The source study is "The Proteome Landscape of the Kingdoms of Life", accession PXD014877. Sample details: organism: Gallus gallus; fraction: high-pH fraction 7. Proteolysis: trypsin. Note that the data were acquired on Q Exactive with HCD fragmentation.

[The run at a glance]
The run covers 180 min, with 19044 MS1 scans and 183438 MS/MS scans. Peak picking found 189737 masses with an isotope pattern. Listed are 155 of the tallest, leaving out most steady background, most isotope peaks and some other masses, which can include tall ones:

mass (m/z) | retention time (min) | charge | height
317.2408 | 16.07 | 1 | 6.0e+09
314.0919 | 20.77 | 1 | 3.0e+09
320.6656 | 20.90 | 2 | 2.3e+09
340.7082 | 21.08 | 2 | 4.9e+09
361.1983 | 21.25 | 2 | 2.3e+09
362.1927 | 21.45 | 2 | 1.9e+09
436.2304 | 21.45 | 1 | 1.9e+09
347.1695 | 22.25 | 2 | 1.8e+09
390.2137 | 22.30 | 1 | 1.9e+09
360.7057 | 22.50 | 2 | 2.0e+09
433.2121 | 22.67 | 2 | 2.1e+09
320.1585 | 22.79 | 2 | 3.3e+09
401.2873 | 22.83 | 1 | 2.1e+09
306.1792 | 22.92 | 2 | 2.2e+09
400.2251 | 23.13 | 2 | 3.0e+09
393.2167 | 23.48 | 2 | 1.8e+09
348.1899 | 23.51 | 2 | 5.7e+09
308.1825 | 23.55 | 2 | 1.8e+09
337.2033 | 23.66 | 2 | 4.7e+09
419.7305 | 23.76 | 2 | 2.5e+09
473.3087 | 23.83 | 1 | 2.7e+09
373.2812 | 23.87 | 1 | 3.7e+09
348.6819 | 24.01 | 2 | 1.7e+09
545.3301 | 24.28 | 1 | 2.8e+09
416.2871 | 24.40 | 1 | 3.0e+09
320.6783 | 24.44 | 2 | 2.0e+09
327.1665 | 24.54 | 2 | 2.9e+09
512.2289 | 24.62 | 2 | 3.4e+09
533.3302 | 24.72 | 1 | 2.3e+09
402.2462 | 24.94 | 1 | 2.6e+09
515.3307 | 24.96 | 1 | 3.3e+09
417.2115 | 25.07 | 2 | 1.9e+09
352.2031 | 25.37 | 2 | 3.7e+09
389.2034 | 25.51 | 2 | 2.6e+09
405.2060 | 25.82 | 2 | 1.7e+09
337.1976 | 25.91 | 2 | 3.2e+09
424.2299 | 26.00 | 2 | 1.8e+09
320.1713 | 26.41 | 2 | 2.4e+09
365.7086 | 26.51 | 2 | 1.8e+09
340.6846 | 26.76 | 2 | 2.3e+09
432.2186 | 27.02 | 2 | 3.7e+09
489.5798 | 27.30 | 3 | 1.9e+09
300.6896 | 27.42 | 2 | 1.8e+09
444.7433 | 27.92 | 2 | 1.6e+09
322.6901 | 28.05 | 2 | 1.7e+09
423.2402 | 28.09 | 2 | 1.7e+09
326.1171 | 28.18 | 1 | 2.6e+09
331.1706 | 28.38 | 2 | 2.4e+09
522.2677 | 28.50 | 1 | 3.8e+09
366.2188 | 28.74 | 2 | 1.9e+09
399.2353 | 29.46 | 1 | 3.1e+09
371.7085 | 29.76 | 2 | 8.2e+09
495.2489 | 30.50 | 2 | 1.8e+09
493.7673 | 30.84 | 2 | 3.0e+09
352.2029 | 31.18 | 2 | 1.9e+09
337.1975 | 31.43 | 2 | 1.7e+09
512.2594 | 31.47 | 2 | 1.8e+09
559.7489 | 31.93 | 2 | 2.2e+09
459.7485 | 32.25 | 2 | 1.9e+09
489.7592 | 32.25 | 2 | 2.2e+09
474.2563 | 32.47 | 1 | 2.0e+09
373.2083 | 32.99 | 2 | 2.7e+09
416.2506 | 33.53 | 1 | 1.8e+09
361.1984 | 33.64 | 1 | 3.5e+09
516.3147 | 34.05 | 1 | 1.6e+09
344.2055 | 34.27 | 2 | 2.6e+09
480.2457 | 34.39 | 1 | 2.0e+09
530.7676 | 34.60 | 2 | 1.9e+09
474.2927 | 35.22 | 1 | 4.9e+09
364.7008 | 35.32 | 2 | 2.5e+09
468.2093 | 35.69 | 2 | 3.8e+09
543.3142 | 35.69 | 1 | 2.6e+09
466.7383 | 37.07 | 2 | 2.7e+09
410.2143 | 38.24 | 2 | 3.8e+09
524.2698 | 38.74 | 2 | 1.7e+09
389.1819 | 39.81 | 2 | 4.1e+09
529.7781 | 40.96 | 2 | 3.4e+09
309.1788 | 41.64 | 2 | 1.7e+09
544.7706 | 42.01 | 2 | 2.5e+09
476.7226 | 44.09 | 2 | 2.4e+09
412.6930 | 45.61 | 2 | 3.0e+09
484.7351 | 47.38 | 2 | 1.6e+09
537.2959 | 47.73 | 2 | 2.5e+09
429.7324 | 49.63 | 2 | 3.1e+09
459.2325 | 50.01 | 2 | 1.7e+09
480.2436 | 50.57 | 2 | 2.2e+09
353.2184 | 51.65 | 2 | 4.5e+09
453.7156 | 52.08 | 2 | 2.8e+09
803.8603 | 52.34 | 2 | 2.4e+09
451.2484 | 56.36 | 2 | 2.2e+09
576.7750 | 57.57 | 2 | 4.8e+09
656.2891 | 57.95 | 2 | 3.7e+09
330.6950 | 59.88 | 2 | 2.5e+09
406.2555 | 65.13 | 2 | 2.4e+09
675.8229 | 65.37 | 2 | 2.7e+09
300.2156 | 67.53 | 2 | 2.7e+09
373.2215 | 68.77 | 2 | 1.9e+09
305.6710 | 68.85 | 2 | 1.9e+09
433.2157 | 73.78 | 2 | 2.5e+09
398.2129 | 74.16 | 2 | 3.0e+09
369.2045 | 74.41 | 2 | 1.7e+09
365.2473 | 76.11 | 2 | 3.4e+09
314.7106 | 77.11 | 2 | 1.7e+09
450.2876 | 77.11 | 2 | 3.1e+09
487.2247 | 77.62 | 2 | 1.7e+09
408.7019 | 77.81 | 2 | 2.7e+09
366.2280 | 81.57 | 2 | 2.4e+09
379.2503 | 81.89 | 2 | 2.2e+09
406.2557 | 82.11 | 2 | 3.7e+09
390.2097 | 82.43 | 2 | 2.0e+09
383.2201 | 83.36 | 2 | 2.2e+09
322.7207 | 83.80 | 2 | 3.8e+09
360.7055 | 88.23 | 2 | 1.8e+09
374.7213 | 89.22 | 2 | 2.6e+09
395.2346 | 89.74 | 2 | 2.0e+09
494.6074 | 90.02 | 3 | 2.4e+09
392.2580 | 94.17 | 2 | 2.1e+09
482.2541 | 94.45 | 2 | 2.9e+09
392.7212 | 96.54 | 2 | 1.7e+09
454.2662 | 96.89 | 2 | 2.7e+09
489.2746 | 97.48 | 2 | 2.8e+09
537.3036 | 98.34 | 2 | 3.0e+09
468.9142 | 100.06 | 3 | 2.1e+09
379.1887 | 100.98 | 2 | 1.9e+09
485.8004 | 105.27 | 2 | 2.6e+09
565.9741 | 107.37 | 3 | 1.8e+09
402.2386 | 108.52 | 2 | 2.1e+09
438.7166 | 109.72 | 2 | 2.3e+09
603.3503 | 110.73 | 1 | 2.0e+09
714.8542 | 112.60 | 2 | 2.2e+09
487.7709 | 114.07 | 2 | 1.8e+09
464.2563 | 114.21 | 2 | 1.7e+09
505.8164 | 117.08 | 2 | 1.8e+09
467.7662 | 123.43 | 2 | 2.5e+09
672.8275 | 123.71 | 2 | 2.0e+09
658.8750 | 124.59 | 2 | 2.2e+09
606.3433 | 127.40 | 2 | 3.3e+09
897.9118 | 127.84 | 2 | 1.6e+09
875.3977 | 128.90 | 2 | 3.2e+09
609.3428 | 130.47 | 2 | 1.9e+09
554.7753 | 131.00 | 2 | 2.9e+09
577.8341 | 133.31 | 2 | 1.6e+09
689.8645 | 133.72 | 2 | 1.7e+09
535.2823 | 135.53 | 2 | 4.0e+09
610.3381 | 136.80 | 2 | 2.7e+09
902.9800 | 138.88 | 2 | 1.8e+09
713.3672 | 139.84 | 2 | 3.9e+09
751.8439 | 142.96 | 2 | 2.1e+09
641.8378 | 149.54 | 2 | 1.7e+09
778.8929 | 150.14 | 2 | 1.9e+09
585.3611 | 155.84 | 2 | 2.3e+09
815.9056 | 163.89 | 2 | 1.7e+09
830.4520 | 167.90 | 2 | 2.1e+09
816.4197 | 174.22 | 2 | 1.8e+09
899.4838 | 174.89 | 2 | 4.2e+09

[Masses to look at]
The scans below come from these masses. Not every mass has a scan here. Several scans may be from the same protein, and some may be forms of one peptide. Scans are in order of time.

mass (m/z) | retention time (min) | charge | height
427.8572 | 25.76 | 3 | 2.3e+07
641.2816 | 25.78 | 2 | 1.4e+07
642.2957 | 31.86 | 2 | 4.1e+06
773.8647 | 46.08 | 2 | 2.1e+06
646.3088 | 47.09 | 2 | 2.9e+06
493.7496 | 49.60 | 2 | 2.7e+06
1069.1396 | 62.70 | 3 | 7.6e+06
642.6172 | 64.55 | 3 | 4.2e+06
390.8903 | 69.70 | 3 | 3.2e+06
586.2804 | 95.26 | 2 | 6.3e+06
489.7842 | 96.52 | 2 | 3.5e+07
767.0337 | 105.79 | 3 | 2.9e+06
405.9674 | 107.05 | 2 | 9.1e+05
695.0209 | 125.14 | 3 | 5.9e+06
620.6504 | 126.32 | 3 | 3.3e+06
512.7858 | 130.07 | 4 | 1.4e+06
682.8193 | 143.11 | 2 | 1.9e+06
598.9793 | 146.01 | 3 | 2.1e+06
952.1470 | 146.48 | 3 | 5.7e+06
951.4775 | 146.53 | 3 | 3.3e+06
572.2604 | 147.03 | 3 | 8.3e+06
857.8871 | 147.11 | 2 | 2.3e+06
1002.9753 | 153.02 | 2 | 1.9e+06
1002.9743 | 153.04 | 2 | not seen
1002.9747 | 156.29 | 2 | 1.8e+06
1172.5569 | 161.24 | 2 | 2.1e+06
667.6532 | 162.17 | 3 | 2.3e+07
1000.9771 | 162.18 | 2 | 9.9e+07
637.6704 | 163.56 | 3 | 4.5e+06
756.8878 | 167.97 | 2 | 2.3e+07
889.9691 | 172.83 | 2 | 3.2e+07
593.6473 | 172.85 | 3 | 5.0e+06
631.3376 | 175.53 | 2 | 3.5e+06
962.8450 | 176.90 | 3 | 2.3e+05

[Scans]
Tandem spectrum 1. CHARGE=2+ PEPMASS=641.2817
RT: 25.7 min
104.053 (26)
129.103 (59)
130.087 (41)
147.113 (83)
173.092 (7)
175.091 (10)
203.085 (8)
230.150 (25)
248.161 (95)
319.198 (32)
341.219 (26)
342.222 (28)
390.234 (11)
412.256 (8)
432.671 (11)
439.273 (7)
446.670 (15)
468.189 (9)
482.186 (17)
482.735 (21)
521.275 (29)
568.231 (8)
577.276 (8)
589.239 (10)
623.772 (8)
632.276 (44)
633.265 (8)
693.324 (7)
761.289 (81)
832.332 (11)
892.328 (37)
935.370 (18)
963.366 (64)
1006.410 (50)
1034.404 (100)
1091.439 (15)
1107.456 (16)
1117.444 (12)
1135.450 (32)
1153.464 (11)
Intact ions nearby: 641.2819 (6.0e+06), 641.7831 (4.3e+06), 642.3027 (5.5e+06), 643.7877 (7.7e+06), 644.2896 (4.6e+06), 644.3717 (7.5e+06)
Possible sequences: {"MADRDGDMAATK": 0.99}
From: Calumenin (LOC107050717, A0A8V0X209)
Annotated peaks: 104.05 [imm(M)], 129.10 [y1-H2O], 130.09 [y1-NH3], 147.11 [y1], 173.09 [internal AT], 175.09 [a2], 203.09 [b2], 230.15 [y2-H2O], 248.16 [y2], 319.20 [y3], 390.23 [y4], 446.67 [b8++], 482.19 [b9++], 521.28 [y5], 568.23 [b11++], 589.24 [b5], 632.28 [parent-H2O++], 693.32 [y7], 761.29 [b7], 892.33 [b8], 935.37 [a9], 963.37 [b9], 1006.41 [a10], 1034.40 [b10], 1107.46 [a11], 1117.44 [b11-H2O], 1135.45 [b11]

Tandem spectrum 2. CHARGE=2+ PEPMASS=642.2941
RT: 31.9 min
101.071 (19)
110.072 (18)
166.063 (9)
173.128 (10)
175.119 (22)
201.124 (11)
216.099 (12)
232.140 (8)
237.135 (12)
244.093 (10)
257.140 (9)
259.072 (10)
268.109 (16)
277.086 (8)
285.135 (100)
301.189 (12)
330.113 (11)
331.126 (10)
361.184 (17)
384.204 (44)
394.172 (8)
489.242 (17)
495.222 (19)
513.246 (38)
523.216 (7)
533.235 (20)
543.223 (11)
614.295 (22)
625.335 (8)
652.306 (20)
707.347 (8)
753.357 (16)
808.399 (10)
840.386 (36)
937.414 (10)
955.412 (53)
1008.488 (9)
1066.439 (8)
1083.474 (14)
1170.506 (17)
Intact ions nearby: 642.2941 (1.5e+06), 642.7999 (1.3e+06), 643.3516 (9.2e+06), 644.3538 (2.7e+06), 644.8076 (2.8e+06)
Possible sequences: {"LSQDSTYQGER": 0.99}
From: Regulator of nonsense transcripts 1 (UPF1, Q92900, Homo sapiens)
Annotated peaks: 101.07 [imm(Q)], 173.13 [a2], 175.12 [y1], 201.12 [b2], 301.19 [a3], 331.13 [internal SQD], 361.18 [y3], 489.24 [y4], 533.24 [y9-H2O++], 652.31 [y5], 753.36 [y6], 840.39 [y7], 955.41 [y8], 1066.44 [y9-NH3], 1083.47 [y9], 1170.51 [y10]

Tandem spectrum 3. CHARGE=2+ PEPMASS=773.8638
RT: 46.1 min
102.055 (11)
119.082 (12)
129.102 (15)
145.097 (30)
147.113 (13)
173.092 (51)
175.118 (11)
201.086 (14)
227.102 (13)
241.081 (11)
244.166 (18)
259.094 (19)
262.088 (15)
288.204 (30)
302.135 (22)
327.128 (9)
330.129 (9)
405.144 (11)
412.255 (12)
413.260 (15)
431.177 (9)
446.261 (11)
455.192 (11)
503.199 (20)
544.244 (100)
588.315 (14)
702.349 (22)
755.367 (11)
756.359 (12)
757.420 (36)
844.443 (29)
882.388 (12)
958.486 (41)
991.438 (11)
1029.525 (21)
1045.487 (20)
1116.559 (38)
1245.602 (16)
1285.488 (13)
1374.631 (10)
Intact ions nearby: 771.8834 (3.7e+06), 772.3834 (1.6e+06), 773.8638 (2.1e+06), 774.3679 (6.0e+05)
Possible sequences: {"TAEESANSPVDTTPK": 0.99}
From: Ankyrin repeat domain-containing protein 11 (ANKRD11, A0A8V0Y377)
Annotated peaks: 102.06 [imm(E)], 129.10 [y1-H2O], 145.10 [a2], 147.11 [y1], 173.09 [b2], 201.09 [internal AE], 241.08 [internal EE-H2O], 244.17 [y2], 259.09 [internal EE], 302.14 [b3], 330.13 [internal AEE], 431.18 [b4], 446.26 [y4], 844.44 [y8], 958.49 [y9], 1029.53 [y10], 1116.56 [y11], 1245.60 [y12], 1374.63 [y13]

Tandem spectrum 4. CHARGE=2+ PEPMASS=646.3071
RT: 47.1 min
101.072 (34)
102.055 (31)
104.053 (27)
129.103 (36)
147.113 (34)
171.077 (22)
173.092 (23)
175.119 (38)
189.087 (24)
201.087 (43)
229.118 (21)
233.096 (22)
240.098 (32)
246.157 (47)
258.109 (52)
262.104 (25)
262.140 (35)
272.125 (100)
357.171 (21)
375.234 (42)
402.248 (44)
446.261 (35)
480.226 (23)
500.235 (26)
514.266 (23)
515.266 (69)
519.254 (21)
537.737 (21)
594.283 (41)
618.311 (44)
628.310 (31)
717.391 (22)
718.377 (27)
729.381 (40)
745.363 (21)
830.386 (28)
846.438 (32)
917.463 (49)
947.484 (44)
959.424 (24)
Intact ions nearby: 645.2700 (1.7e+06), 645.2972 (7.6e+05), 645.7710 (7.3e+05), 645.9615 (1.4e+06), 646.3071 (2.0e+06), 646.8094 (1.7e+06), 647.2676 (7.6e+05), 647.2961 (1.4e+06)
Possible sequences: {"ESQTQ(+0.98)DNITVR": 0.55, "ESQTQDN(+0.98)ITVR": 0.40}
Localization is not certain.
From: Regulator of nonsense transcripts 1 (UPF1, Q92900, Homo sapiens)
Annotated peaks for the first candidate: 101.07 [imm(Q)], 102.06 [a1], 175.12 [y1], 189.09 [a2], 375.23 [y3], 717.39 [y6], 846.44 [y7], 947.48 [y8]

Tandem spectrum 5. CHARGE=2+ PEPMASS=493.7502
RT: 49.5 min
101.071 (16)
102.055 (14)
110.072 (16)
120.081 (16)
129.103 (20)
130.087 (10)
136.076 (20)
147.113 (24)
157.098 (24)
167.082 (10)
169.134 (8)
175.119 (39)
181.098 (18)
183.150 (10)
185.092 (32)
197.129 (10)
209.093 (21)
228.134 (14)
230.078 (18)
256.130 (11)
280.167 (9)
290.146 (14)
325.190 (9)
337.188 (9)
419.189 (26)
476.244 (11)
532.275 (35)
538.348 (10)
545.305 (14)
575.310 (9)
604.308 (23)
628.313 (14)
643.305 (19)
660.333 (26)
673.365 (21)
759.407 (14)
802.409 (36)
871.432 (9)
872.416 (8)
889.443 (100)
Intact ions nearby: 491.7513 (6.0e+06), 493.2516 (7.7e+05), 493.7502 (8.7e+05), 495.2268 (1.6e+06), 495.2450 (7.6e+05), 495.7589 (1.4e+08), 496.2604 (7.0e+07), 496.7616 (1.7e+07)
Possible sequences: {"PSEQEQLR": 0.99}
From: Regulator of nonsense transcripts 1 (UPF1, Q92900, Homo sapiens) (or a close relative)
Annotated peaks: 101.07 [imm(Q)], 102.06 [imm(E)], 157.10 [a2], 167.08 [b2-H2O], 175.12 [y1], 185.09 [b2], 337.19 [y5++], 545.31 [y4], 673.37 [y5], 802.41 [y6], 871.43 [y7-H2O], 872.42 [y7-NH3], 889.44 [y7]

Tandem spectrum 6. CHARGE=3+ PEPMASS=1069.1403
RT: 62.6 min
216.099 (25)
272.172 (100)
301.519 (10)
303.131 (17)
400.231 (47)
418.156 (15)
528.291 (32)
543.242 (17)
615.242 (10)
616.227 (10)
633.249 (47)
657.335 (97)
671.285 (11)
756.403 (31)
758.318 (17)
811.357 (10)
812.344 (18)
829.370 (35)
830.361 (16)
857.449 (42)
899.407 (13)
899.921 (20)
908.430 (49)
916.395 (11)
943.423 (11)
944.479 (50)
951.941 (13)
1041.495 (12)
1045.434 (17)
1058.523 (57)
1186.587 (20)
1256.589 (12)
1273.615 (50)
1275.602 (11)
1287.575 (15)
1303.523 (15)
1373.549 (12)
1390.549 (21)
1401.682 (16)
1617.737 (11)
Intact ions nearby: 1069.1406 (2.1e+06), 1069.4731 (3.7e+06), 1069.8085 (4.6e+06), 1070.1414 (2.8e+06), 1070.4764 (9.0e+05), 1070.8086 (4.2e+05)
Possible sequences: {"TNSSQDPVSEEESPTSEQSQNSTVEQQPR": 0.99}
From: TBC1 domain family member 9B (TBC1D9B, A0A8V0YY71)
Annotated peaks: 216.10 [b2], 272.17 [y2], 303.13 [b3], 400.23 [y3], 418.16 [internal SSQD], 528.29 [y4], 543.24 [internal PTSEQ], 615.24 [b6-H2O], 616.23 [b6-NH3], 633.25 [b6], 657.34 [y5], 671.29 [internal PVSEEE], 756.40 [y6], 811.36 [b8-H2O], 812.34 [b8-NH3], 829.37 [b8], 857.45 [y7], 899.92 [y16-NH3++], 908.43 [y16++], 916.40 [b9], 943.42 [y17-NH3++], 944.48 [y8], 951.94 [y17++], 1041.50 [y9-NH3], 1045.43 [b10], 1058.52 [y9], 1186.59 [y10], 1256.59 [y11-NH3], 1273.62 [y11], 1303.52 [b12], 1373.55 [b13-NH3], 1390.55 [b13], 1401.68 [y12], 1617.74 [y14]

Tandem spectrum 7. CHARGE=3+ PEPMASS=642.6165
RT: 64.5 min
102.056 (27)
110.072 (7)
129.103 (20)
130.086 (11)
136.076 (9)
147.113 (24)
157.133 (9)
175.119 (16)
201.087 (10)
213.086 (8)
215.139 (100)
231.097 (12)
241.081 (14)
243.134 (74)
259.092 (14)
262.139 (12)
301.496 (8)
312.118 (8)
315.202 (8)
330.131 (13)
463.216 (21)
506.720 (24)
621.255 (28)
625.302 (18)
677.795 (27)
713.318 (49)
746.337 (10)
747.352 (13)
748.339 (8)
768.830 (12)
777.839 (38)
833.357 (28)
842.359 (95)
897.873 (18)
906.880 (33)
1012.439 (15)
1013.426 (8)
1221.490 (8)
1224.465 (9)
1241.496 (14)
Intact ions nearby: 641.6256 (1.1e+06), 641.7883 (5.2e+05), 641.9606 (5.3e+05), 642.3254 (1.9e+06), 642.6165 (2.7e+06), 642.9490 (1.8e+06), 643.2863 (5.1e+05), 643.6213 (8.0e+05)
Possible sequences: {"LEEEALNDYRDDSNDK": 0.99}
From: Ankyrin repeat domain-containing protein 11 (ANKRD11, A0A8V0Y377)
Annotated peaks: 102.06 [imm(E)], 129.10 [y1-H2O], 130.09 [y1-NH3], 136.08 [imm(Y)], 147.11 [y1], 201.09 [internal EA], 215.14 [a2], 231.10 [internal EE-CO], 241.08 [internal EE-H2O], 243.13 [b2], 259.09 [internal EE], 262.14 [y2], 312.12 [internal EEA-H2O], 330.13 [internal EEA], 463.22 [y4], 506.72 [y8++], 621.26 [y10++], 677.80 [y11++], 713.32 [y12++], 768.83 [y13-H2O++], 777.84 [y13++], 833.36 [y14-H2O++], 842.36 [y14++], 897.87 [y15-H2O++], 906.88 [y15++], 1012.44 [y8], 1241.50 [y10]

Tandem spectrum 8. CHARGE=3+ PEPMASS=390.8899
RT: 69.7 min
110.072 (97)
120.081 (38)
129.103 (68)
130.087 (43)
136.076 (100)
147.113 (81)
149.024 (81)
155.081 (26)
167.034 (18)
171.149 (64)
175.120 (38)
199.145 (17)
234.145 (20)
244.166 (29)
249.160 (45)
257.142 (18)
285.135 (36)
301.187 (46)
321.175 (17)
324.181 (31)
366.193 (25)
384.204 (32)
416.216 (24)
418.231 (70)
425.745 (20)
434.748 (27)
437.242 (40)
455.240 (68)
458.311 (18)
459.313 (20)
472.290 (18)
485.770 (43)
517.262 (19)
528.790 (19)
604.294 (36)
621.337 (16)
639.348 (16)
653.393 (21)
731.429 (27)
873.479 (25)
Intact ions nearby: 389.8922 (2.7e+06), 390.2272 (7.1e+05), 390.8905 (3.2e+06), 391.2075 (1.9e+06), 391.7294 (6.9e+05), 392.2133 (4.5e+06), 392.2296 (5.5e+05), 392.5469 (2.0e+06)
Possible sequences: {"LSTHSILPSSK with an M+1 precursor": 0.99}
From: Ankyrin repeat domain-containing protein 11 (ANKRD11, A0A8V0Y377)
Annotated peaks: 110.07 [imm(H)], 129.10 [y1-H2O], 130.09 [y1-NH3], 147.11 [y1], 234.15 [y2], 321.18 [y3], 418.23 [y4], 425.75 [y8-H2O++], 434.75 [y8++], 528.79 [y10++], 621.34 [b6-H2O], 639.35 [b6], 731.43 [y7]

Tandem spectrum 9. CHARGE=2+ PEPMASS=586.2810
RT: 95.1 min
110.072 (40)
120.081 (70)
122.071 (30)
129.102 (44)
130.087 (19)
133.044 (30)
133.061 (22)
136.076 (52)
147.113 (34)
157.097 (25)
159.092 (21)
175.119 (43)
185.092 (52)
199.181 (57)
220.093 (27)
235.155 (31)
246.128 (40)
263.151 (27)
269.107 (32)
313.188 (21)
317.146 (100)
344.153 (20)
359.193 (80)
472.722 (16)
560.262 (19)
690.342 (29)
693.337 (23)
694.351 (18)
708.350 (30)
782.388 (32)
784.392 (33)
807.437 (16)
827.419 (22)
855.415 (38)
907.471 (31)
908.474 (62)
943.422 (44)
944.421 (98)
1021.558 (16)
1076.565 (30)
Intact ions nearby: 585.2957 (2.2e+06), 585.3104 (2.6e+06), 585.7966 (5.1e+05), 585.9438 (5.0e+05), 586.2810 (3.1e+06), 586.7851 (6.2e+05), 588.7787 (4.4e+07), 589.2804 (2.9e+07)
Possible sequences: {"MHPALSAFPSN": 0.99}
From: Regulator of nonsense transcripts 1 (UPF1, Q92900, Homo sapiens)
Annotated peaks: 110.07 [imm(H)], 120.08 [imm(F)], 133.06 [y1], 220.09 [y2], 269.11 [b2], 317.15 [y3], 690.34 [b7-H2O], 708.35 [b7], 827.42 [a8], 855.42 [b8]

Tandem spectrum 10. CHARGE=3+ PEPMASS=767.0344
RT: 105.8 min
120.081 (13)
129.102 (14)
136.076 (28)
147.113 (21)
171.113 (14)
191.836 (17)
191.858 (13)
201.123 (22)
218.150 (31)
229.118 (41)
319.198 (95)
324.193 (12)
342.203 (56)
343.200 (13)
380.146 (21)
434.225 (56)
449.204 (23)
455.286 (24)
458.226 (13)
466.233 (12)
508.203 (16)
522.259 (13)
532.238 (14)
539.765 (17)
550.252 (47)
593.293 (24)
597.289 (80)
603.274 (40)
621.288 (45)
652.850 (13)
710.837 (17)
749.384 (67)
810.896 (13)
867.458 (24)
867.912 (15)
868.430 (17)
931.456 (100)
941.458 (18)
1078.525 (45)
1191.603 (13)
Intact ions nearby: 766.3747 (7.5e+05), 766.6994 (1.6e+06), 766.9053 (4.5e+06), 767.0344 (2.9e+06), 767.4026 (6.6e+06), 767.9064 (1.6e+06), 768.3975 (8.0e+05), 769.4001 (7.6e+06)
Possible sequences: {"ESSLFNSLSASSTSSHGSLGSQK with an M+1 precursor": 0.60}
From: Ankyrin repeat domain-containing protein 11 (ANKRD11, A0A8V0Y377), if the peptide is right
Annotated peaks: 120.08 [imm(F)], 129.10 [y1-H2O], 147.11 [y1], 710.84 [y15++], 810.90 [y17++], 867.91 [y18++], 941.46 [y19++]

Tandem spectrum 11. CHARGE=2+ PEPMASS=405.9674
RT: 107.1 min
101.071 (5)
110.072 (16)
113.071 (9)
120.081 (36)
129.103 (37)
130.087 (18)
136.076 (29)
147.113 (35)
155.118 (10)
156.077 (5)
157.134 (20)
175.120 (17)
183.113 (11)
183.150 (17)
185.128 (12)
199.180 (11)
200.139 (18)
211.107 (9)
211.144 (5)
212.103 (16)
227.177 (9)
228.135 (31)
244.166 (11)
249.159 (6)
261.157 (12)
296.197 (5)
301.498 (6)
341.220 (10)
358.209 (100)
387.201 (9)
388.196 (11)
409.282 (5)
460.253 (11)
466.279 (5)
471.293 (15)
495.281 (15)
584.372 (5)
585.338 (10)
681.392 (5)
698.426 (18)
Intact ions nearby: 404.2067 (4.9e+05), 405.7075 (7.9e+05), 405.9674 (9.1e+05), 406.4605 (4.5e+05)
Possible sequences: unassigned

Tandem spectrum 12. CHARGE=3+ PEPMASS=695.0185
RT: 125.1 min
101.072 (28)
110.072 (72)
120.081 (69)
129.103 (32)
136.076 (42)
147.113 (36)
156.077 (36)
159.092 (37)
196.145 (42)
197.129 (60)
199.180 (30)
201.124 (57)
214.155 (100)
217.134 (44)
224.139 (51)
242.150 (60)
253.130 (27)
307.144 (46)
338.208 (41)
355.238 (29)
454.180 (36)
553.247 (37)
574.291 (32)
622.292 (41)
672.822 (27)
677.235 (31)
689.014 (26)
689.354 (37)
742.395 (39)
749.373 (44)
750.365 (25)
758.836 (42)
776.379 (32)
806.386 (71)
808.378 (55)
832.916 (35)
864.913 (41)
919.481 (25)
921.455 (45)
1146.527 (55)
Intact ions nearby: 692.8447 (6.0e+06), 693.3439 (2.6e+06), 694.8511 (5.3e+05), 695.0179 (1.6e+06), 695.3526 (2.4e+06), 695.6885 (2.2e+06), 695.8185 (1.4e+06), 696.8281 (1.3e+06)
Possible sequences: {"QLILVGDHC(+57.02)QLGPVVM(+15.99)C(+57.02)K": 0.99}
From: Regulator of nonsense transcripts 1 (UPF1, Q92900, Homo sapiens)
Annotated peaks: 101.07 [a1], 110.07 [imm(H)], 129.10 [y1-H2O], 147.11 [y1], 197.13 [internal PV], 214.16 [a2], 224.14 [b2-H2O], 242.15 [b2], 307.14 [y2], 338.21 [b3-NH3], 355.24 [b3], 454.18 [y3], 553.25 [y4], 574.29 [b10-NH3++], 672.82 [y11++], 689.01 [parent-H2O+++], 689.35 [parent-NH3+++], 742.40 [y7-CH4SO], 749.37 [y6], 758.84 [y13++], 776.38 [y14-CH4SO++], 806.39 [y7], 808.38 [y14++], 832.92 [y15-CH4SO++], 864.91 [y15++], 919.48 [y8], 921.46 [y16++]

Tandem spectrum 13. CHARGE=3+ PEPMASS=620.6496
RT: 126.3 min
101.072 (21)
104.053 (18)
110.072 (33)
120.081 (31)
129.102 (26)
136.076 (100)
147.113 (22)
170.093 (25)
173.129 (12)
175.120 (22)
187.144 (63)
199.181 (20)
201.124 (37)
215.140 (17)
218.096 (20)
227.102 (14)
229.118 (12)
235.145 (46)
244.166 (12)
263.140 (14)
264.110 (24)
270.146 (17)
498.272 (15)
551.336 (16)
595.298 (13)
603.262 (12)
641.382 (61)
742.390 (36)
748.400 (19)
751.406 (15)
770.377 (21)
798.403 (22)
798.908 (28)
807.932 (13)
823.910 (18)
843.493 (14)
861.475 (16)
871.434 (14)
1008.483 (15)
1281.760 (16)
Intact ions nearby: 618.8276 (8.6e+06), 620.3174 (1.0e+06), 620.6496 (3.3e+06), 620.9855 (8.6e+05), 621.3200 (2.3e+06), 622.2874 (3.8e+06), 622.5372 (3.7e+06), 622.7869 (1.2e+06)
Possible sequences: {"NMDSMPELQK(+57.02)LQQLK": 0.30}
From: Regulator of nonsense transcripts 1 (UPF1, Q92900, Homo sapiens), if the peptide is right
Annotated peaks: 101.07 [imm(Q)], 104.05 [imm(M)], 129.10 [y1-H2O], 147.11 [y1], 218.10 [a2], 641.38 [y10++], 798.91 [y13-H2O++], 807.93 [y13++], 1281.76 [y10]

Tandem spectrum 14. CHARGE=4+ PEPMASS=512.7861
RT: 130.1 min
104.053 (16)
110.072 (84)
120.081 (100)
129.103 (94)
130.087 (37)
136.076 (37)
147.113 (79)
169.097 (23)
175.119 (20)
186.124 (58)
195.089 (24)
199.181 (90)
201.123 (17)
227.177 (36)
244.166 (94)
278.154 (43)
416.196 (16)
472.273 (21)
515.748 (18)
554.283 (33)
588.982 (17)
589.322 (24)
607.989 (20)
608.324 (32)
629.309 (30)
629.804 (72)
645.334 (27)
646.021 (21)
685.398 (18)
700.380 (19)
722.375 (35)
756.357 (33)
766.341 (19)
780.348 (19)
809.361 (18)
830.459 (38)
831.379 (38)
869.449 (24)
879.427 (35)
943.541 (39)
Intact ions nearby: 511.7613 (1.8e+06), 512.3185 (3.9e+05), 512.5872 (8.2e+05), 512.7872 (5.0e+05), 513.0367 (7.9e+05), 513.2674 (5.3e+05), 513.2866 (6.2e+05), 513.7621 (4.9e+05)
Possible sequences: {"LLGHEVEDVIIK(+57.02)C(+57.02)QLPK": 0.90}
From: Regulator of nonsense transcripts 1 (UPF1, Q92900, Homo sapiens)
Annotated peaks: 110.07 [imm(H)], 129.10 [y1-H2O], 130.09 [y1-NH3], 147.11 [y1], 199.18 [a2], 227.18 [b2], 244.17 [y2], 472.27 [y7++], 588.98 [y14+++], 589.32 [y14+++ isotope], 607.99 [y15+++], 608.32 [y15+++ isotope], 645.33 [y5], 700.38 [y11++], 830.46 [y6], 943.54 [y7]

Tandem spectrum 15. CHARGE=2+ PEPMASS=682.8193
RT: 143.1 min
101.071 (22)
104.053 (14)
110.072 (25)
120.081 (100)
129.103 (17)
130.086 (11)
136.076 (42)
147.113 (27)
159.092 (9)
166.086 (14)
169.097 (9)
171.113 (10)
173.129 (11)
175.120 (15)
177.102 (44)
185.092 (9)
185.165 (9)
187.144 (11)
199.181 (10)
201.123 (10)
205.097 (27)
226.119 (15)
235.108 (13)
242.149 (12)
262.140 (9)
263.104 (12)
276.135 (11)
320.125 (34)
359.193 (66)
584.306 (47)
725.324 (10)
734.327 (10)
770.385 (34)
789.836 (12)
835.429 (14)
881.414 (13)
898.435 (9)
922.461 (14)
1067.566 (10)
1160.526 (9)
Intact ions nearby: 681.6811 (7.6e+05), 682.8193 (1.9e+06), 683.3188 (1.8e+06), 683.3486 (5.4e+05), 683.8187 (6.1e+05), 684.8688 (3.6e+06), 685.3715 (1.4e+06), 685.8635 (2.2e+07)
Possible sequences: {"GFDFQWPQPDK": 0.99}
From: Regulator of nonsense transcripts 1 (UPF1, Q92900, Homo sapiens)
Annotated peaks: 101.07 [imm(Q)], 120.08 [imm(F)], 129.10 [y1-H2O], 130.09 [y1-NH3], 147.11 [y1], 159.09 [imm(W)], 177.10 [a2], 205.10 [b2], 226.12 [internal PQ], 235.11 [internal FD-CO], 262.14 [y2], 263.10 [internal FD], 276.14 [internal FQ], 320.13 [b3], 359.19 [y3], 584.31 [y5], 770.39 [y6], 881.41 [y7-NH3]

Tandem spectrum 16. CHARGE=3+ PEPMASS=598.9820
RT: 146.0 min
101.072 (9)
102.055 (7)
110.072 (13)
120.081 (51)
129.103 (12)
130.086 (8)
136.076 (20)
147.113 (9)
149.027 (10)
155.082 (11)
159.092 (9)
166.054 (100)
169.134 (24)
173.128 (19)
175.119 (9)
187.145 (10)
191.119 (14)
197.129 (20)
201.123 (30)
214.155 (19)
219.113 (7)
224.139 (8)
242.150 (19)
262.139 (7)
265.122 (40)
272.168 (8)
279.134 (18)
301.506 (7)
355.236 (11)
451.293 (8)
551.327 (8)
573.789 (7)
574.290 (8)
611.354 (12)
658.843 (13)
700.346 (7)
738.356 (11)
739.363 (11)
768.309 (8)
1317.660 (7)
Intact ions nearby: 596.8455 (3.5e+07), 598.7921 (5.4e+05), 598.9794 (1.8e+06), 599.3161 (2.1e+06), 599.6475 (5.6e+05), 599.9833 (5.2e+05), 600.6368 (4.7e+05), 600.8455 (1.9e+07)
Possible sequences: {"QLILVGDHC(+57.02)QLGPVVM(+15.99)": 0.75}
From: Regulator of nonsense transcripts 1 (UPF1, Q92900, Homo sapiens), if the peptide is right
Annotated peaks: 101.07 [a1], 102.06 [y1-CH4SO], 110.07 [imm(H)], 155.08 [internal GP], 166.05 [y1], 169.13 [internal PV-CO], 197.13 [internal PV], 201.12 [y2-CH4SO], 214.16 [a2], 224.14 [b2-H2O], 242.15 [b2], 265.12 [y2], 355.24 [b3], 451.29 [b4-NH3], 573.79 [b10-H2O++], 574.29 [b10-NH3++], 658.84 [b12-H2O++], 1317.66 [b12-NH3]

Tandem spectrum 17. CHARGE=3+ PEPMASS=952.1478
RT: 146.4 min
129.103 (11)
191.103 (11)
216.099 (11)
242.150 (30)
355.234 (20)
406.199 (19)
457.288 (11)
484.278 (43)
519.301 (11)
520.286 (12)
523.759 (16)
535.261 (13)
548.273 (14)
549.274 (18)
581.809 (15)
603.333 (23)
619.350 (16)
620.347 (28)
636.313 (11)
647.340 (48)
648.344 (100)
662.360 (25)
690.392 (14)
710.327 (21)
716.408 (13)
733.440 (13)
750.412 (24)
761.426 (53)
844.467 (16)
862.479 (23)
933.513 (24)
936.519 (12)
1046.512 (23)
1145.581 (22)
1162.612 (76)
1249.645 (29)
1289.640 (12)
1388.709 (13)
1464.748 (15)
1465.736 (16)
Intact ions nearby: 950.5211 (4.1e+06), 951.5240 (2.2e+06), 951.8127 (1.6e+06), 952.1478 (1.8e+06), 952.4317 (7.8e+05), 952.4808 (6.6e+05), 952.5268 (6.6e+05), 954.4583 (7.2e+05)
Possible sequences: {"VEALHC(+57.02)PPAAVSGVSQSPESVFSGLQAK with an M+2 precursor": 0.90}
From: Ankyrin repeat domain-containing protein 11 (ANKRD11, A0A8V0Y377)
Annotated peaks: 129.10 [y1-H2O], 242.15 [internal AAV], 523.76 [b10++], 581.81 [y11++], 636.31 [b13-H2O++], 710.33 [b6], 750.41 [y7], 936.52 [y9], 1046.51 [b10], 1145.58 [b11], 1162.61 [y11], 1249.65 [y12], 1289.64 [b13], 1388.71 [b14], 1464.75 [y14]

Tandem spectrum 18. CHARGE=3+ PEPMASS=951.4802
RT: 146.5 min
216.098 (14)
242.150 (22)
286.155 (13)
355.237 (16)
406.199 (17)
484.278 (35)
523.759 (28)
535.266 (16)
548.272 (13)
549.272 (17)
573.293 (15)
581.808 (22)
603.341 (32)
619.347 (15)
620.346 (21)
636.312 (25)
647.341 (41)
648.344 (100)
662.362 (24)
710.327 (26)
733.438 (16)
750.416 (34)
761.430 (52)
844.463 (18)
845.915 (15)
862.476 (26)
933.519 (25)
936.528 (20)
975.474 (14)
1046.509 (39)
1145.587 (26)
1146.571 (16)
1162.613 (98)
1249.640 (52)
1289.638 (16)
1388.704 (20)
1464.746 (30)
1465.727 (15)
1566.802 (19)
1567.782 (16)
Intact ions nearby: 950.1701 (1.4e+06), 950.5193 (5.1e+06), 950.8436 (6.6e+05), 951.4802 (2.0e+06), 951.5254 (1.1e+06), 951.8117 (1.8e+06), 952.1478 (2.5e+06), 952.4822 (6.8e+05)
Possible sequences: {"VEALHC(+57.02)PPAAVSGVSQSPESVFSGLQAK": 0.90}
From: Ankyrin repeat domain-containing protein 11 (ANKRD11, A0A8V0Y377)
Annotated peaks: 216.10 [internal SQ], 242.15 [internal LQ], 523.76 [b10++], 573.29 [b11++], 581.81 [y11++], 603.34 [y6], 636.31 [b13-H2O++], 710.33 [b6], 750.42 [y7], 845.92 [b17++], 936.53 [y9], 975.47 [b9], 1046.51 [b10], 1145.59 [b11], 1162.61 [y11], 1249.64 [y12], 1289.64 [b13], 1388.70 [b14], 1464.75 [y14]

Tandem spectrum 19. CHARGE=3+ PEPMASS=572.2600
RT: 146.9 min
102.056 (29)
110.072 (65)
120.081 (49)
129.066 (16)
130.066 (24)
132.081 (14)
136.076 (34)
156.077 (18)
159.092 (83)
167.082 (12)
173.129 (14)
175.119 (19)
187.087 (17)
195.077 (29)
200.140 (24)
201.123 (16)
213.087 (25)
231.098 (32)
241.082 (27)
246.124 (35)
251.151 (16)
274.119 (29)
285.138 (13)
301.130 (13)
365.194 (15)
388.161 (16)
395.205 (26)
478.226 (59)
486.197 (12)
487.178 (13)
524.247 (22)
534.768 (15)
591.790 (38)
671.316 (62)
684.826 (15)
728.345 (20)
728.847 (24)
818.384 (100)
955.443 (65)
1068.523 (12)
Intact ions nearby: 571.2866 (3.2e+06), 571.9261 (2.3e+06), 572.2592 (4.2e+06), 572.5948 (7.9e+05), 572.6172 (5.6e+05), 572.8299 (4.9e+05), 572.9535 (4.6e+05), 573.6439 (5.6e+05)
Possible sequences: {"EESWNIHFFEYGR with an M+1 precursor": 0.99}
From: TBC1 domain family member 9B (TBC1D9B, A0A8V0YY71)
Annotated peaks: 102.06 [a1], 110.07 [imm(H)], 120.08 [imm(F)], 136.08 [imm(Y)], 159.09 [imm(W)], 175.12 [y1], 231.10 [a2], 241.08 [b2-H2O], 246.12 [internal SW-CO], 251.15 [internal IH], 274.12 [internal SW], 301.13 [internal WN], 365.19 [internal NIH], 388.16 [internal SWN], 395.21 [y3], 478.23 [y7++], 524.25 [y4], 534.77 [y8++], 591.79 [y9++], 671.32 [y5], 684.83 [y10++], 728.35 [y11++], 728.85 [y11++ isotope], 818.38 [y6], 955.44 [y7], 1068.52 [y8]

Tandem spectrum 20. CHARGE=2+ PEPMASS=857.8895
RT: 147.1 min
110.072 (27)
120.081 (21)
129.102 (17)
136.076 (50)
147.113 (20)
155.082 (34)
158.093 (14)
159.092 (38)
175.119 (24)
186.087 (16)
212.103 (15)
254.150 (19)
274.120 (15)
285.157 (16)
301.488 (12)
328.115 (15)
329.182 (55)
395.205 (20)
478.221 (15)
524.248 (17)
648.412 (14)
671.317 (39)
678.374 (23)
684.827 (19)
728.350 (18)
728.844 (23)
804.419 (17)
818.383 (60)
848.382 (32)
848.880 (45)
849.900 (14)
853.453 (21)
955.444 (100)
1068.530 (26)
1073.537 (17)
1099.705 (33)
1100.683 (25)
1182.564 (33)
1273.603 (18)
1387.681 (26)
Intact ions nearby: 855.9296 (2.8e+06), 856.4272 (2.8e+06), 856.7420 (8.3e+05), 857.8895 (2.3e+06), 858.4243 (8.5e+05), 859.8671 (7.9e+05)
Possible sequences: {"EESWNIHFFEYGR with an M+1 precursor": 0.99}
From: TBC1 domain family member 9B (TBC1D9B, A0A8V0YY71)
Annotated peaks: 110.07 [imm(H)], 120.08 [imm(F)], 136.08 [imm(Y)], 158.09 [y1-NH3], 159.09 [imm(W)], 175.12 [y1], 274.12 [internal SW], 328.12 [b3-H2O], 395.21 [y3], 478.22 [y7++], 524.25 [y4], 671.32 [y5], 684.83 [y10++], 728.35 [y11++], 818.38 [y6], 848.38 [parent-H2O++], 848.88 [parent-NH3++], 955.44 [y7], 1068.53 [y8], 1182.56 [y9]

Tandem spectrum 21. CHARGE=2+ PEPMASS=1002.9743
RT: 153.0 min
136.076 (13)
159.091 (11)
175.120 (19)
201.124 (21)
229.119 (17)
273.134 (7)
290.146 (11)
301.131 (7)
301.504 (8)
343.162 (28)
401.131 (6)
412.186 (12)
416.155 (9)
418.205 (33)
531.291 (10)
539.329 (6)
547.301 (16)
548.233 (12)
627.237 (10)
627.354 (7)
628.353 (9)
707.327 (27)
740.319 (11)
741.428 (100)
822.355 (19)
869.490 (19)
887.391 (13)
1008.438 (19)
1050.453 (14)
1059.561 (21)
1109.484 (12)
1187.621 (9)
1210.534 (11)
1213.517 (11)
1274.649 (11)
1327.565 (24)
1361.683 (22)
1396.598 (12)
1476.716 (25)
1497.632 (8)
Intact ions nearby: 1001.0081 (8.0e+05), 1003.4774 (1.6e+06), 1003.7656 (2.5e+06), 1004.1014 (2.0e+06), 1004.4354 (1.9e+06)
Possible sequences: {"DINWDSSQW(+3.99)QPLIQDR": 0.90}
From: Regulator of nonsense transcripts 1 (UPF1, Q92900, Homo sapiens)
Annotated peaks: 159.09 [imm(W)], 175.12 [y1], 201.12 [a2], 229.12 [b2], 273.13 [internal NW-CO], 290.15 [y2], 301.13 [internal NW], 343.16 [b3], 416.16 [internal NWD], 418.21 [y3], 531.29 [y4], 627.24 [b5-NH3], 627.35 [y5-NH3], 741.43 [y6], 869.49 [y7], 1059.56 [y8], 1187.62 [y9], 1274.65 [y10], 1361.68 [y11], 1476.72 [y12]

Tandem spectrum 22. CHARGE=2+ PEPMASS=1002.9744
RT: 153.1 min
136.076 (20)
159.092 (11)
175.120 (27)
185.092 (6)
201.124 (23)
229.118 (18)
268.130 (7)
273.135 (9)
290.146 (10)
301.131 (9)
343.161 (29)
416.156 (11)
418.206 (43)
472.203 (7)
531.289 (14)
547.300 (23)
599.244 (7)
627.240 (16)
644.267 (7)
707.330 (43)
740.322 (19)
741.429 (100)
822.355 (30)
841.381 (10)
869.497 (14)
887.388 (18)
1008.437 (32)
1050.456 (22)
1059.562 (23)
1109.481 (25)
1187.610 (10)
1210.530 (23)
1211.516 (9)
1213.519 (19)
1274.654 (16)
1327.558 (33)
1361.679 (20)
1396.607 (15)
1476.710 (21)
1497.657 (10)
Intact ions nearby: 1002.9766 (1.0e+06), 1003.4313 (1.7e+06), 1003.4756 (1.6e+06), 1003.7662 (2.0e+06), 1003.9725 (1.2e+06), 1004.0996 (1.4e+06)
Same precursor as scan 21 and at about the same time. The peaks in common include that scan's y4, y6, y7, y8, y9, y10, y11 and y12.
Possible sequences: {"DINWDSSQW(+3.99)QPLIQDR": 0.90}
From: Regulator of nonsense transcripts 1 (UPF1, Q92900, Homo sapiens)
Annotated peaks: 159.09 [imm(W)], 175.12 [y1], 201.12 [a2], 229.12 [b2], 273.14 [internal NW-CO], 290.15 [y2], 301.13 [internal NW], 343.16 [b3], 416.16 [internal NWD], 418.21 [y3], 531.29 [y4], 627.24 [b5-NH3], 644.27 [b5], 741.43 [y6], 869.50 [y7], 1059.56 [y8], 1187.61 [y9], 1274.65 [y10], 1361.68 [y11], 1476.71 [y12]

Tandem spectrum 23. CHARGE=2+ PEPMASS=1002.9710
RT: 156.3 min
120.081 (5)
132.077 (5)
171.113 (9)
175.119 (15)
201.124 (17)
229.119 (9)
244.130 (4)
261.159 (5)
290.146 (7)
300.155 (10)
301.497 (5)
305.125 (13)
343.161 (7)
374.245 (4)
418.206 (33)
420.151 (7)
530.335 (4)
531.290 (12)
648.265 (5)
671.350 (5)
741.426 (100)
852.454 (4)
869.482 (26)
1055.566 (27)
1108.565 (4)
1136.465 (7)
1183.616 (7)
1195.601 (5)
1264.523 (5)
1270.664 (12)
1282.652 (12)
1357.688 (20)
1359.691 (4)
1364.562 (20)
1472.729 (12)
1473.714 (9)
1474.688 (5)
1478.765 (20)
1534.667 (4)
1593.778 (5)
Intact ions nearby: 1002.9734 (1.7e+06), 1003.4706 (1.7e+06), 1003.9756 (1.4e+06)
The same precursor as scan 21, but 3 min later. A modification may sit on another residue here, which would move the fragments between the two sites. Shared peaks include scan 21's b2, b3, y1, y2, y3, y4, y6 and y7.
Possible sequences: {"DINW(+3.99)DSSQWQPLIQDR": 0.90}
From: Regulator of nonsense transcripts 1 (UPF1, Q92900, Homo sapiens)
Annotated peaks: 175.12 [y1], 201.12 [a2], 229.12 [b2], 290.15 [y2], 305.13 [internal NW(+3.99)], 343.16 [b3], 418.21 [y3], 420.15 [internal NW(+3.99)D], 531.29 [y4], 648.27 [b5], 741.43 [y6], 852.45 [y7-NH3], 869.48 [y7], 1055.57 [y8], 1136.47 [b9], 1183.62 [y9], 1264.52 [b10], 1270.66 [y10], 1357.69 [y11]

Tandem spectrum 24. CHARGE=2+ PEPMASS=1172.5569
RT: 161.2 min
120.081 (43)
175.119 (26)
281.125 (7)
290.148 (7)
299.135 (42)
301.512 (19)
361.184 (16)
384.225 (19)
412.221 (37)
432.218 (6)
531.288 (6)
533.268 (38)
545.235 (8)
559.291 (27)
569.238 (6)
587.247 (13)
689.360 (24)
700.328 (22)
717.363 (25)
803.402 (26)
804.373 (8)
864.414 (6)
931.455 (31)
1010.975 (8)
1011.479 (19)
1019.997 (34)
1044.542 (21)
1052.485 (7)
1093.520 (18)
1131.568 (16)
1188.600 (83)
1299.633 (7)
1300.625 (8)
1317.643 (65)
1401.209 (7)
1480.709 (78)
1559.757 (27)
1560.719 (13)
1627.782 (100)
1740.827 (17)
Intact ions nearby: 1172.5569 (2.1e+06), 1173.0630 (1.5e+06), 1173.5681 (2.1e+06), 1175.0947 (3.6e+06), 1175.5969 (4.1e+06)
Possible sequences: {"SAFPSNIFYEGSLQNGVTAADR": 0.90}
From: Regulator of nonsense transcripts 1 (UPF1, Q92900, Homo sapiens)
Annotated peaks: 120.08 [imm(F)], 175.12 [y1], 281.13 [internal PSN-H2O], 290.15 [y2], 299.14 [internal PSN], 361.18 [y3], 412.22 [internal PSNI], 432.22 [y4], 533.27 [y5], 559.29 [internal PSNIF], 587.25 [b6-NH3], 689.36 [y7], 700.33 [b7-NH3], 717.36 [b7], 803.40 [y8], 864.41 [b8], 931.46 [y9], 1010.98 [y19-H2O++], 1011.48 [y19-NH3++], 1020.00 [y19++], 1044.54 [y10], 1093.52 [y20++], 1131.57 [y11], 1188.60 [y12], 1299.63 [y13-H2O], 1300.63 [y13-NH3], 1317.64 [y13], 1480.71 [y14], 1627.78 [y15], 1740.83 [y16]

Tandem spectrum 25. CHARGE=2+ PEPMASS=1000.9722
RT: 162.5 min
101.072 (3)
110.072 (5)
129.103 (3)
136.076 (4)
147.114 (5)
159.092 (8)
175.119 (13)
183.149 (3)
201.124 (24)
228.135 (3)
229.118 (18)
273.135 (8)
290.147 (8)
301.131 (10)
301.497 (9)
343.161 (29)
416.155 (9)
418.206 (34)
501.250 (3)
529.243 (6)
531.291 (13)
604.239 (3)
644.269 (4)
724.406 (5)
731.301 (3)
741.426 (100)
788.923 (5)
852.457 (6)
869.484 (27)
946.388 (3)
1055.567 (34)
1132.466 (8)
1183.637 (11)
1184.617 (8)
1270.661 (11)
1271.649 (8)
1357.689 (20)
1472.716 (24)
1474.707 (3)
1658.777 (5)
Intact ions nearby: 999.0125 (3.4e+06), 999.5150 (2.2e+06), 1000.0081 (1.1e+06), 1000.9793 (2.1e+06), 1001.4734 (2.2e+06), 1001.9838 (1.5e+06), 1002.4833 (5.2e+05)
Relative to scan 23, the neutral mass is about 4.00 Da lighter. Shared peaks include scan 23's y2, y3, y4, y6, y7, y8, y10 and y11. Shifted by that mass: scan 23's b5 to 644.27, b9 to 1132.47.
Possible sequences: {"DINWDSSQWQPLIQDR": 0.99}
From: Regulator of nonsense transcripts 1 (UPF1, Q92900, Homo sapiens)
Annotated peaks: 101.07 [imm(Q)], 159.09 [imm(W)], 175.12 [y1], 201.12 [a2], 228.14 [internal IN], 229.12 [b2], 273.14 [internal NW-CO], 290.15 [y2], 301.13 [internal NW], 343.16 [b3], 416.16 [internal NWD], 418.21 [y3], 501.25 [a4], 529.24 [b4], 531.29 [y4], 644.27 [b5], 724.41 [y6-NH3], 731.30 [b6], 741.43 [y6], 852.46 [y7-NH3], 869.48 [y7], 946.39 [b8], 1055.57 [y8], 1132.47 [b9], 1270.66 [y10], 1357.69 [y11], 1472.72 [y12]

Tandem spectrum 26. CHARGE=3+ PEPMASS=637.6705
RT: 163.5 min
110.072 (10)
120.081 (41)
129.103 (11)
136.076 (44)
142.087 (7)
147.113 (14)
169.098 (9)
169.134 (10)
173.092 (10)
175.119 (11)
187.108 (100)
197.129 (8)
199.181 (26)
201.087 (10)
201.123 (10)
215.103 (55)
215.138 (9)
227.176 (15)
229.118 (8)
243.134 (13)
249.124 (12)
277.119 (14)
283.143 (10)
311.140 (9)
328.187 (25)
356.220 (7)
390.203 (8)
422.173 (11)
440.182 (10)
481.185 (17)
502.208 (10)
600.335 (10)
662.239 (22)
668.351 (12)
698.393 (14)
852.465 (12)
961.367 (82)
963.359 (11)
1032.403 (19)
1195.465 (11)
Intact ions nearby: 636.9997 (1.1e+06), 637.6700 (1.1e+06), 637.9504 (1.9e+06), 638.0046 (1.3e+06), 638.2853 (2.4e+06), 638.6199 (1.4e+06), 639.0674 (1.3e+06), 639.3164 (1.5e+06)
Possible sequences: {"EAIDSPVSFLALHN(+0.98)QIR": 0.55, "EAIDSPVSFLALHNQ(+0.98)IR": 0.20}
Localization is not certain.
From: Regulator of nonsense transcripts 1 (UPF1, Q92900, Homo sapiens), if the peptide is right
Annotated peaks for the first candidate: 110.07 [imm(H)], 120.08 [imm(F)], 173.09 [a2], 175.12 [y1], 201.09 [b2], 600.34 [y10++], 668.35 [y5], 698.39 [y12++], 852.47 [y7]

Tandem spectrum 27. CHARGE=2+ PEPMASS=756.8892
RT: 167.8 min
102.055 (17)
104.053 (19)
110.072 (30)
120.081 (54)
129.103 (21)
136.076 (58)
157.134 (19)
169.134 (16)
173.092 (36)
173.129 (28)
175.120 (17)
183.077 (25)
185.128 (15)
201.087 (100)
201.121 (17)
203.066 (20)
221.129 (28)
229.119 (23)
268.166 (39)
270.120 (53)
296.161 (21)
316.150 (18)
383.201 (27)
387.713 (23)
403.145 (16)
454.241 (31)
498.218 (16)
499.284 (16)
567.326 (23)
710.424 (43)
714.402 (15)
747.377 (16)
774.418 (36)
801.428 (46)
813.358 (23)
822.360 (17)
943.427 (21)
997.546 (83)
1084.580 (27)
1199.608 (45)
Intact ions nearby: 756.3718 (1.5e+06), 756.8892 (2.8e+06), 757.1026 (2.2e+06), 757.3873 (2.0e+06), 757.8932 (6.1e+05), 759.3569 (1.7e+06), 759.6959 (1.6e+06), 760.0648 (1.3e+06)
Possible sequences: {"EAIDSPVSFLALHN": 0.99}
From: Regulator of nonsense transcripts 1 (UPF1, Q92900, Homo sapiens)
Annotated peaks: 102.06 [a1], 110.07 [imm(H)], 120.08 [imm(F)], 157.13 [internal AI-CO], 173.09 [a2], 183.08 [b2-H2O], 185.13 [internal AI], 201.09 [b2], 203.07 [internal DS], 229.12 [internal ID], 270.12 [y2], 296.16 [b3-H2O], 316.15 [internal IDS], 383.20 [y3], 454.24 [y4], 498.22 [b5-H2O], 567.33 [y5], 801.43 [y7], 997.55 [y9], 1084.58 [y10], 1199.61 [y11]

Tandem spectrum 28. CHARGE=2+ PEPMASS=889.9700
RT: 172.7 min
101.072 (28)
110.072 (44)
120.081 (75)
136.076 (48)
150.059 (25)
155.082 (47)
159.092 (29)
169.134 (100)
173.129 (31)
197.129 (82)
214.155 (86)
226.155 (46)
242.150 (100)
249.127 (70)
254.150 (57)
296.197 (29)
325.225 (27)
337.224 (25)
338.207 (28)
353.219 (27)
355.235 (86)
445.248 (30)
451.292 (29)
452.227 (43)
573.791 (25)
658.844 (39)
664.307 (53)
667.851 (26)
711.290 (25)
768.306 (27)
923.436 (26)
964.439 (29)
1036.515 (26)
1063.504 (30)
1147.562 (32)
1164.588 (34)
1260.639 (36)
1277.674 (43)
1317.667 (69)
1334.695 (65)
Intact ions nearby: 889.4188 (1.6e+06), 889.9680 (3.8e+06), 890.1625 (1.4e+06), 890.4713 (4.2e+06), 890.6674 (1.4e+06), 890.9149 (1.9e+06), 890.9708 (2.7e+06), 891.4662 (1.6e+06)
Possible sequences: {"QLILVGDHC(+57.02)QLGPVVM": 0.99}
From: Regulator of nonsense transcripts 1 (UPF1, Q92900, Homo sapiens)
Annotated peaks: 101.07 [a1], 110.07 [imm(H)], 150.06 [y1], 155.08 [internal GP], 169.13 [internal PV-CO], 197.13 [internal PV], 214.16 [a2], 242.15 [b2], 249.13 [y2], 254.15 [internal GPV], 296.20 [internal PVV], 337.22 [b3-H2O], 338.21 [b3-NH3], 353.22 [internal GPVV], 355.24 [b3], 445.25 [y4], 451.29 [b4-NH3], 573.79 [b10-H2O++], 658.84 [b12-H2O++], 667.85 [b12++], 1147.56 [b10-NH3], 1164.59 [b10], 1260.64 [b11-NH3], 1277.67 [b11], 1317.67 [b12-NH3], 1334.70 [b12]

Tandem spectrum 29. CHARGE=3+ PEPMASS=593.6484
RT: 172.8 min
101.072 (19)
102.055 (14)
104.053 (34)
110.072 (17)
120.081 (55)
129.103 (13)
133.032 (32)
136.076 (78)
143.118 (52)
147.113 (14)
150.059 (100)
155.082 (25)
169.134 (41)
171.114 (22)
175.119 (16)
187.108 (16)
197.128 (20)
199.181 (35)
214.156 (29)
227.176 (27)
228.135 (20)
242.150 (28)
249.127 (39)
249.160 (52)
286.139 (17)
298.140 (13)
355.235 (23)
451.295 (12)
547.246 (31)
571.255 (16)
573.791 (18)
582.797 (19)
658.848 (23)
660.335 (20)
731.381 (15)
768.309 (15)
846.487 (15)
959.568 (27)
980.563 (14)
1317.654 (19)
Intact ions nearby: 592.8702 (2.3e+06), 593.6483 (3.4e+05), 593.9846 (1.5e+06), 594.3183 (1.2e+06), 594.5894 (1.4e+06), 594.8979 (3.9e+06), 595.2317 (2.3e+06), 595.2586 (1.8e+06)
Same neutral mass as scan 28, in a different charge state and at about the same time. The peaks in common include that scan's b2, b3, y1 and y2.
Possible sequences: {"QLILVGDHC(+57.02)QLGPVVM": 0.90}
From: Regulator of nonsense transcripts 1 (UPF1, Q92900, Homo sapiens)
Annotated peaks: 101.07 [a1], 104.05 [imm(M)], 110.07 [imm(H)], 150.06 [y1], 214.16 [a2], 242.15 [b2], 249.13 [y2], 355.24 [b3], 451.30 [b4-NH3], 573.79 [b10-H2O++], 582.80 [b10++], 658.85 [b12-H2O++], 1317.65 [b12-NH3]

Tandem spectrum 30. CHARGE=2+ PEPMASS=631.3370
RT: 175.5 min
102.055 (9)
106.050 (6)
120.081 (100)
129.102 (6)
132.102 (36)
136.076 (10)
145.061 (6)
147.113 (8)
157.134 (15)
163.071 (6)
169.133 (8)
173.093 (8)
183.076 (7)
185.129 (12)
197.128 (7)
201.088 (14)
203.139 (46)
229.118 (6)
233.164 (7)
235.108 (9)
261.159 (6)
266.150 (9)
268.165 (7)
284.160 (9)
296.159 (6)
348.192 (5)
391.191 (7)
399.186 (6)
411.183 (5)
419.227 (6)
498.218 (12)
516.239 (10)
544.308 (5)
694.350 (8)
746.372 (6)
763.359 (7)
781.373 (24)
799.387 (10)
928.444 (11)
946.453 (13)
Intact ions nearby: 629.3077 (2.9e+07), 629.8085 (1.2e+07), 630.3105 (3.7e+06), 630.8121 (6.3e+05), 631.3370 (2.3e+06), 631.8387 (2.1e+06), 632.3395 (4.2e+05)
Relative to scan 27, the neutral mass is about 251.10 Da lighter. Shared peaks include scan 27's b2. Shifted by that mass: that scan's y3 to 132.10 (y1 here), y4 to 203.14 (y2 here).
Possible sequences: {"EAIDSPVSFLAL": 0.99}
From: Regulator of nonsense transcripts 1 (UPF1, Q92900, Homo sapiens)
Annotated peaks: 102.06 [a1], 120.08 [imm(F)], 132.10 [y1], 169.13 [internal PV-CO], 173.09 [a2], 183.08 [b2-H2O], 185.13 [y2-H2O], 197.13 [internal PV], 201.09 [b2], 203.14 [y2], 229.12 [internal ID], 233.16 [internal FL-CO], 235.11 [internal SF], 261.16 [internal FL], 266.15 [internal SPV-H2O], 284.16 [internal SPV], 296.16 [b3-H2O], 348.19 [internal SFL], 399.19 [internal DSPV], 411.18 [b4-H2O], 419.23 [internal SFLA], 498.22 [b5-H2O], 516.24 [b5], 694.35 [b7-H2O], 781.37 [b8-H2O], 799.39 [b8], 928.44 [b9-H2O], 946.45 [b9]

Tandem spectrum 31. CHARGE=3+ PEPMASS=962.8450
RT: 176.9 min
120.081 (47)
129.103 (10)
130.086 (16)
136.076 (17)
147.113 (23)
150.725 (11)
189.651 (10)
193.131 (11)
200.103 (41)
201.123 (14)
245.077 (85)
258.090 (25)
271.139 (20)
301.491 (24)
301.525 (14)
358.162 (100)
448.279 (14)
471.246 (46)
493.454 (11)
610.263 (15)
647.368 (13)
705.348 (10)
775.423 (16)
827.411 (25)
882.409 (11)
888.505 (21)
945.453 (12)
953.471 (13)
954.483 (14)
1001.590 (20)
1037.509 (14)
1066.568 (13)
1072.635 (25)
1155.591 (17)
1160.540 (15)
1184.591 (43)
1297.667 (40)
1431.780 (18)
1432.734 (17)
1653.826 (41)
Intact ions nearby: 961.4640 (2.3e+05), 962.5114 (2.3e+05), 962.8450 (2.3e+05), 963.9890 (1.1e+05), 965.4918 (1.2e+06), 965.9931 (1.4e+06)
Possible sequences: {"DELILEGNETELVSNSAALIQQATTVK": 0.90}
From: Large ribosomal subunit protein uL6 (Rpl9-ps20, A0A8I5ZUM9, Rattus norvegicus)
Annotated peaks: 129.10 [y1-H2O], 130.09 [y1-NH3], 147.11 [y1], 200.10 [internal QA], 201.12 [internal TV], 245.08 [b2], 358.16 [b3], 448.28 [y4], 471.25 [b4], 647.37 [y6], 775.42 [y7], 888.51 [y8], 1001.59 [y9], 1072.64 [y10], 1431.78 [y14]

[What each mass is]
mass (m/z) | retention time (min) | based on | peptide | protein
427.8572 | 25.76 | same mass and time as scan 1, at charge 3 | MADRDGDMAATK | Calumenin (A0A8V0X209)
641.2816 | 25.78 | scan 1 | MADRDGDMAATK | Calumenin (A0A8V0X209)
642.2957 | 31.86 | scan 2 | LSQDSTYQGER | UPF1
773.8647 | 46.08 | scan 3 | TAEESANSPVDTTPK | ANKRD11
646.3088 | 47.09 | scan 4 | ESQTQ(+0.98)DNITVR (site uncertain) | UPF1
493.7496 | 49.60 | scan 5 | PSEQEQLR | UPF1 (or a close relative)
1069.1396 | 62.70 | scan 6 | TNSSQDPVSEEESPTSEQSQNSTVEQQPR | TBC1D9B
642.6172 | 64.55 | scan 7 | LEEEALNDYRDDSNDK | ANKRD11
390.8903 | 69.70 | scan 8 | LSTHSILPSSK with an M+1 precursor | ANKRD11
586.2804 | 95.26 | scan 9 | MHPALSAFPSN | UPF1
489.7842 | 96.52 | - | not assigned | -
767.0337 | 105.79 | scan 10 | ESSLFNSLSASSTSSHGSLGSQK with an M+1 precursor (uncertain) | ANKRD11, if the peptide is right
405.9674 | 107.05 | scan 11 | not assigned | -
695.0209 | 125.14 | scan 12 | QLILVGDHC(+57.02)QLGPVVM(+15.99)C(+57.02)K | UPF1
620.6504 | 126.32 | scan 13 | NMDSMPELQK(+57.02)LQQLK (only a guess) | UPF1, if the peptide is right
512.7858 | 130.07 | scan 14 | LLGHEVEDVIIK(+57.02)C(+57.02)QLPK | UPF1
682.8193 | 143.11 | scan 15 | GFDFQWPQPDK | UPF1
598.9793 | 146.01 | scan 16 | QLILVGDHC(+57.02)QLGPVVM(+15.99) (uncertain) | UPF1, if the peptide is right
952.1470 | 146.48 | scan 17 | VEALHC(+57.02)PPAAVSGVSQSPESVFSGLQAK with an M+2 precursor | ANKRD11
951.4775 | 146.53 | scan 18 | VEALHC(+57.02)PPAAVSGVSQSPESVFSGLQAK | ANKRD11
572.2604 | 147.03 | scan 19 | EESWNIHFFEYGR with an M+1 precursor | TBC1D9B
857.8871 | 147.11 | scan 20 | EESWNIHFFEYGR with an M+1 precursor | TBC1D9B
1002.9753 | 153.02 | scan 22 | DINWDSSQW(+3.99)QPLIQDR | UPF1
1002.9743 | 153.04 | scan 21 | DINWDSSQW(+3.99)QPLIQDR | UPF1
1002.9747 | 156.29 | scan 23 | DINW(+3.99)DSSQWQPLIQDR | UPF1
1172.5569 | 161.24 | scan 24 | SAFPSNIFYEGSLQNGVTAADR | UPF1
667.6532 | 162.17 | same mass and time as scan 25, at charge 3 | DINWDSSQWQPLIQDR | UPF1
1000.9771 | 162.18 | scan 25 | DINWDSSQWQPLIQDR | UPF1
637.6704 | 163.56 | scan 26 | EAIDSPVSFLALHN(+0.98)QIR (uncertain) | UPF1, if the peptide is right
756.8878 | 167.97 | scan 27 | EAIDSPVSFLALHN | UPF1
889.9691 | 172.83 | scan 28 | QLILVGDHC(+57.02)QLGPVVM | UPF1
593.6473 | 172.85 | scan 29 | QLILVGDHC(+57.02)QLGPVVM | UPF1
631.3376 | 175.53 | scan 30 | EAIDSPVSFLAL | UPF1
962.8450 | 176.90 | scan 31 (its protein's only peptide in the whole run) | DELILEGNETELVSNSAALIQQATTVK | Rpl9-ps20 (rests on one peptide)

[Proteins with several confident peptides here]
- Scans 2, 4, 5, 9, 12, 14, 15, 21, 22, 23, 24, 25, 27, 28, 29 and 30: 12 peptides of Regulator of nonsense transcripts 1 (UPF1, Q92900, Homo sapiens). These scans cover residues 221-236, 246-253, 322-332, 456-472, 561-574, 667-684, 715-741, 745-755 and 1106-1116 of its 1129 residues. 1 of the peptides could also come from a close relative. Scans 13, 16 and 26 may belong here too.
- Scans 3, 7, 8, 17 and 18: 4 peptides of Ankyrin repeat domain-containing protein 11 (ANKRD11, A0A8V0Y377). These scans cover residues 124-138, 428-438, 1322-1337 and 1901-1928 of its 2742 residues. Scan 10 may belong here too.
- Scans 6, 19 and 20: 2 peptides of TBC1 domain family member 9B (TBC1D9B, A0A8V0YY71). These scans cover residues 480-492 and 1081-1109 of its 1254 residues.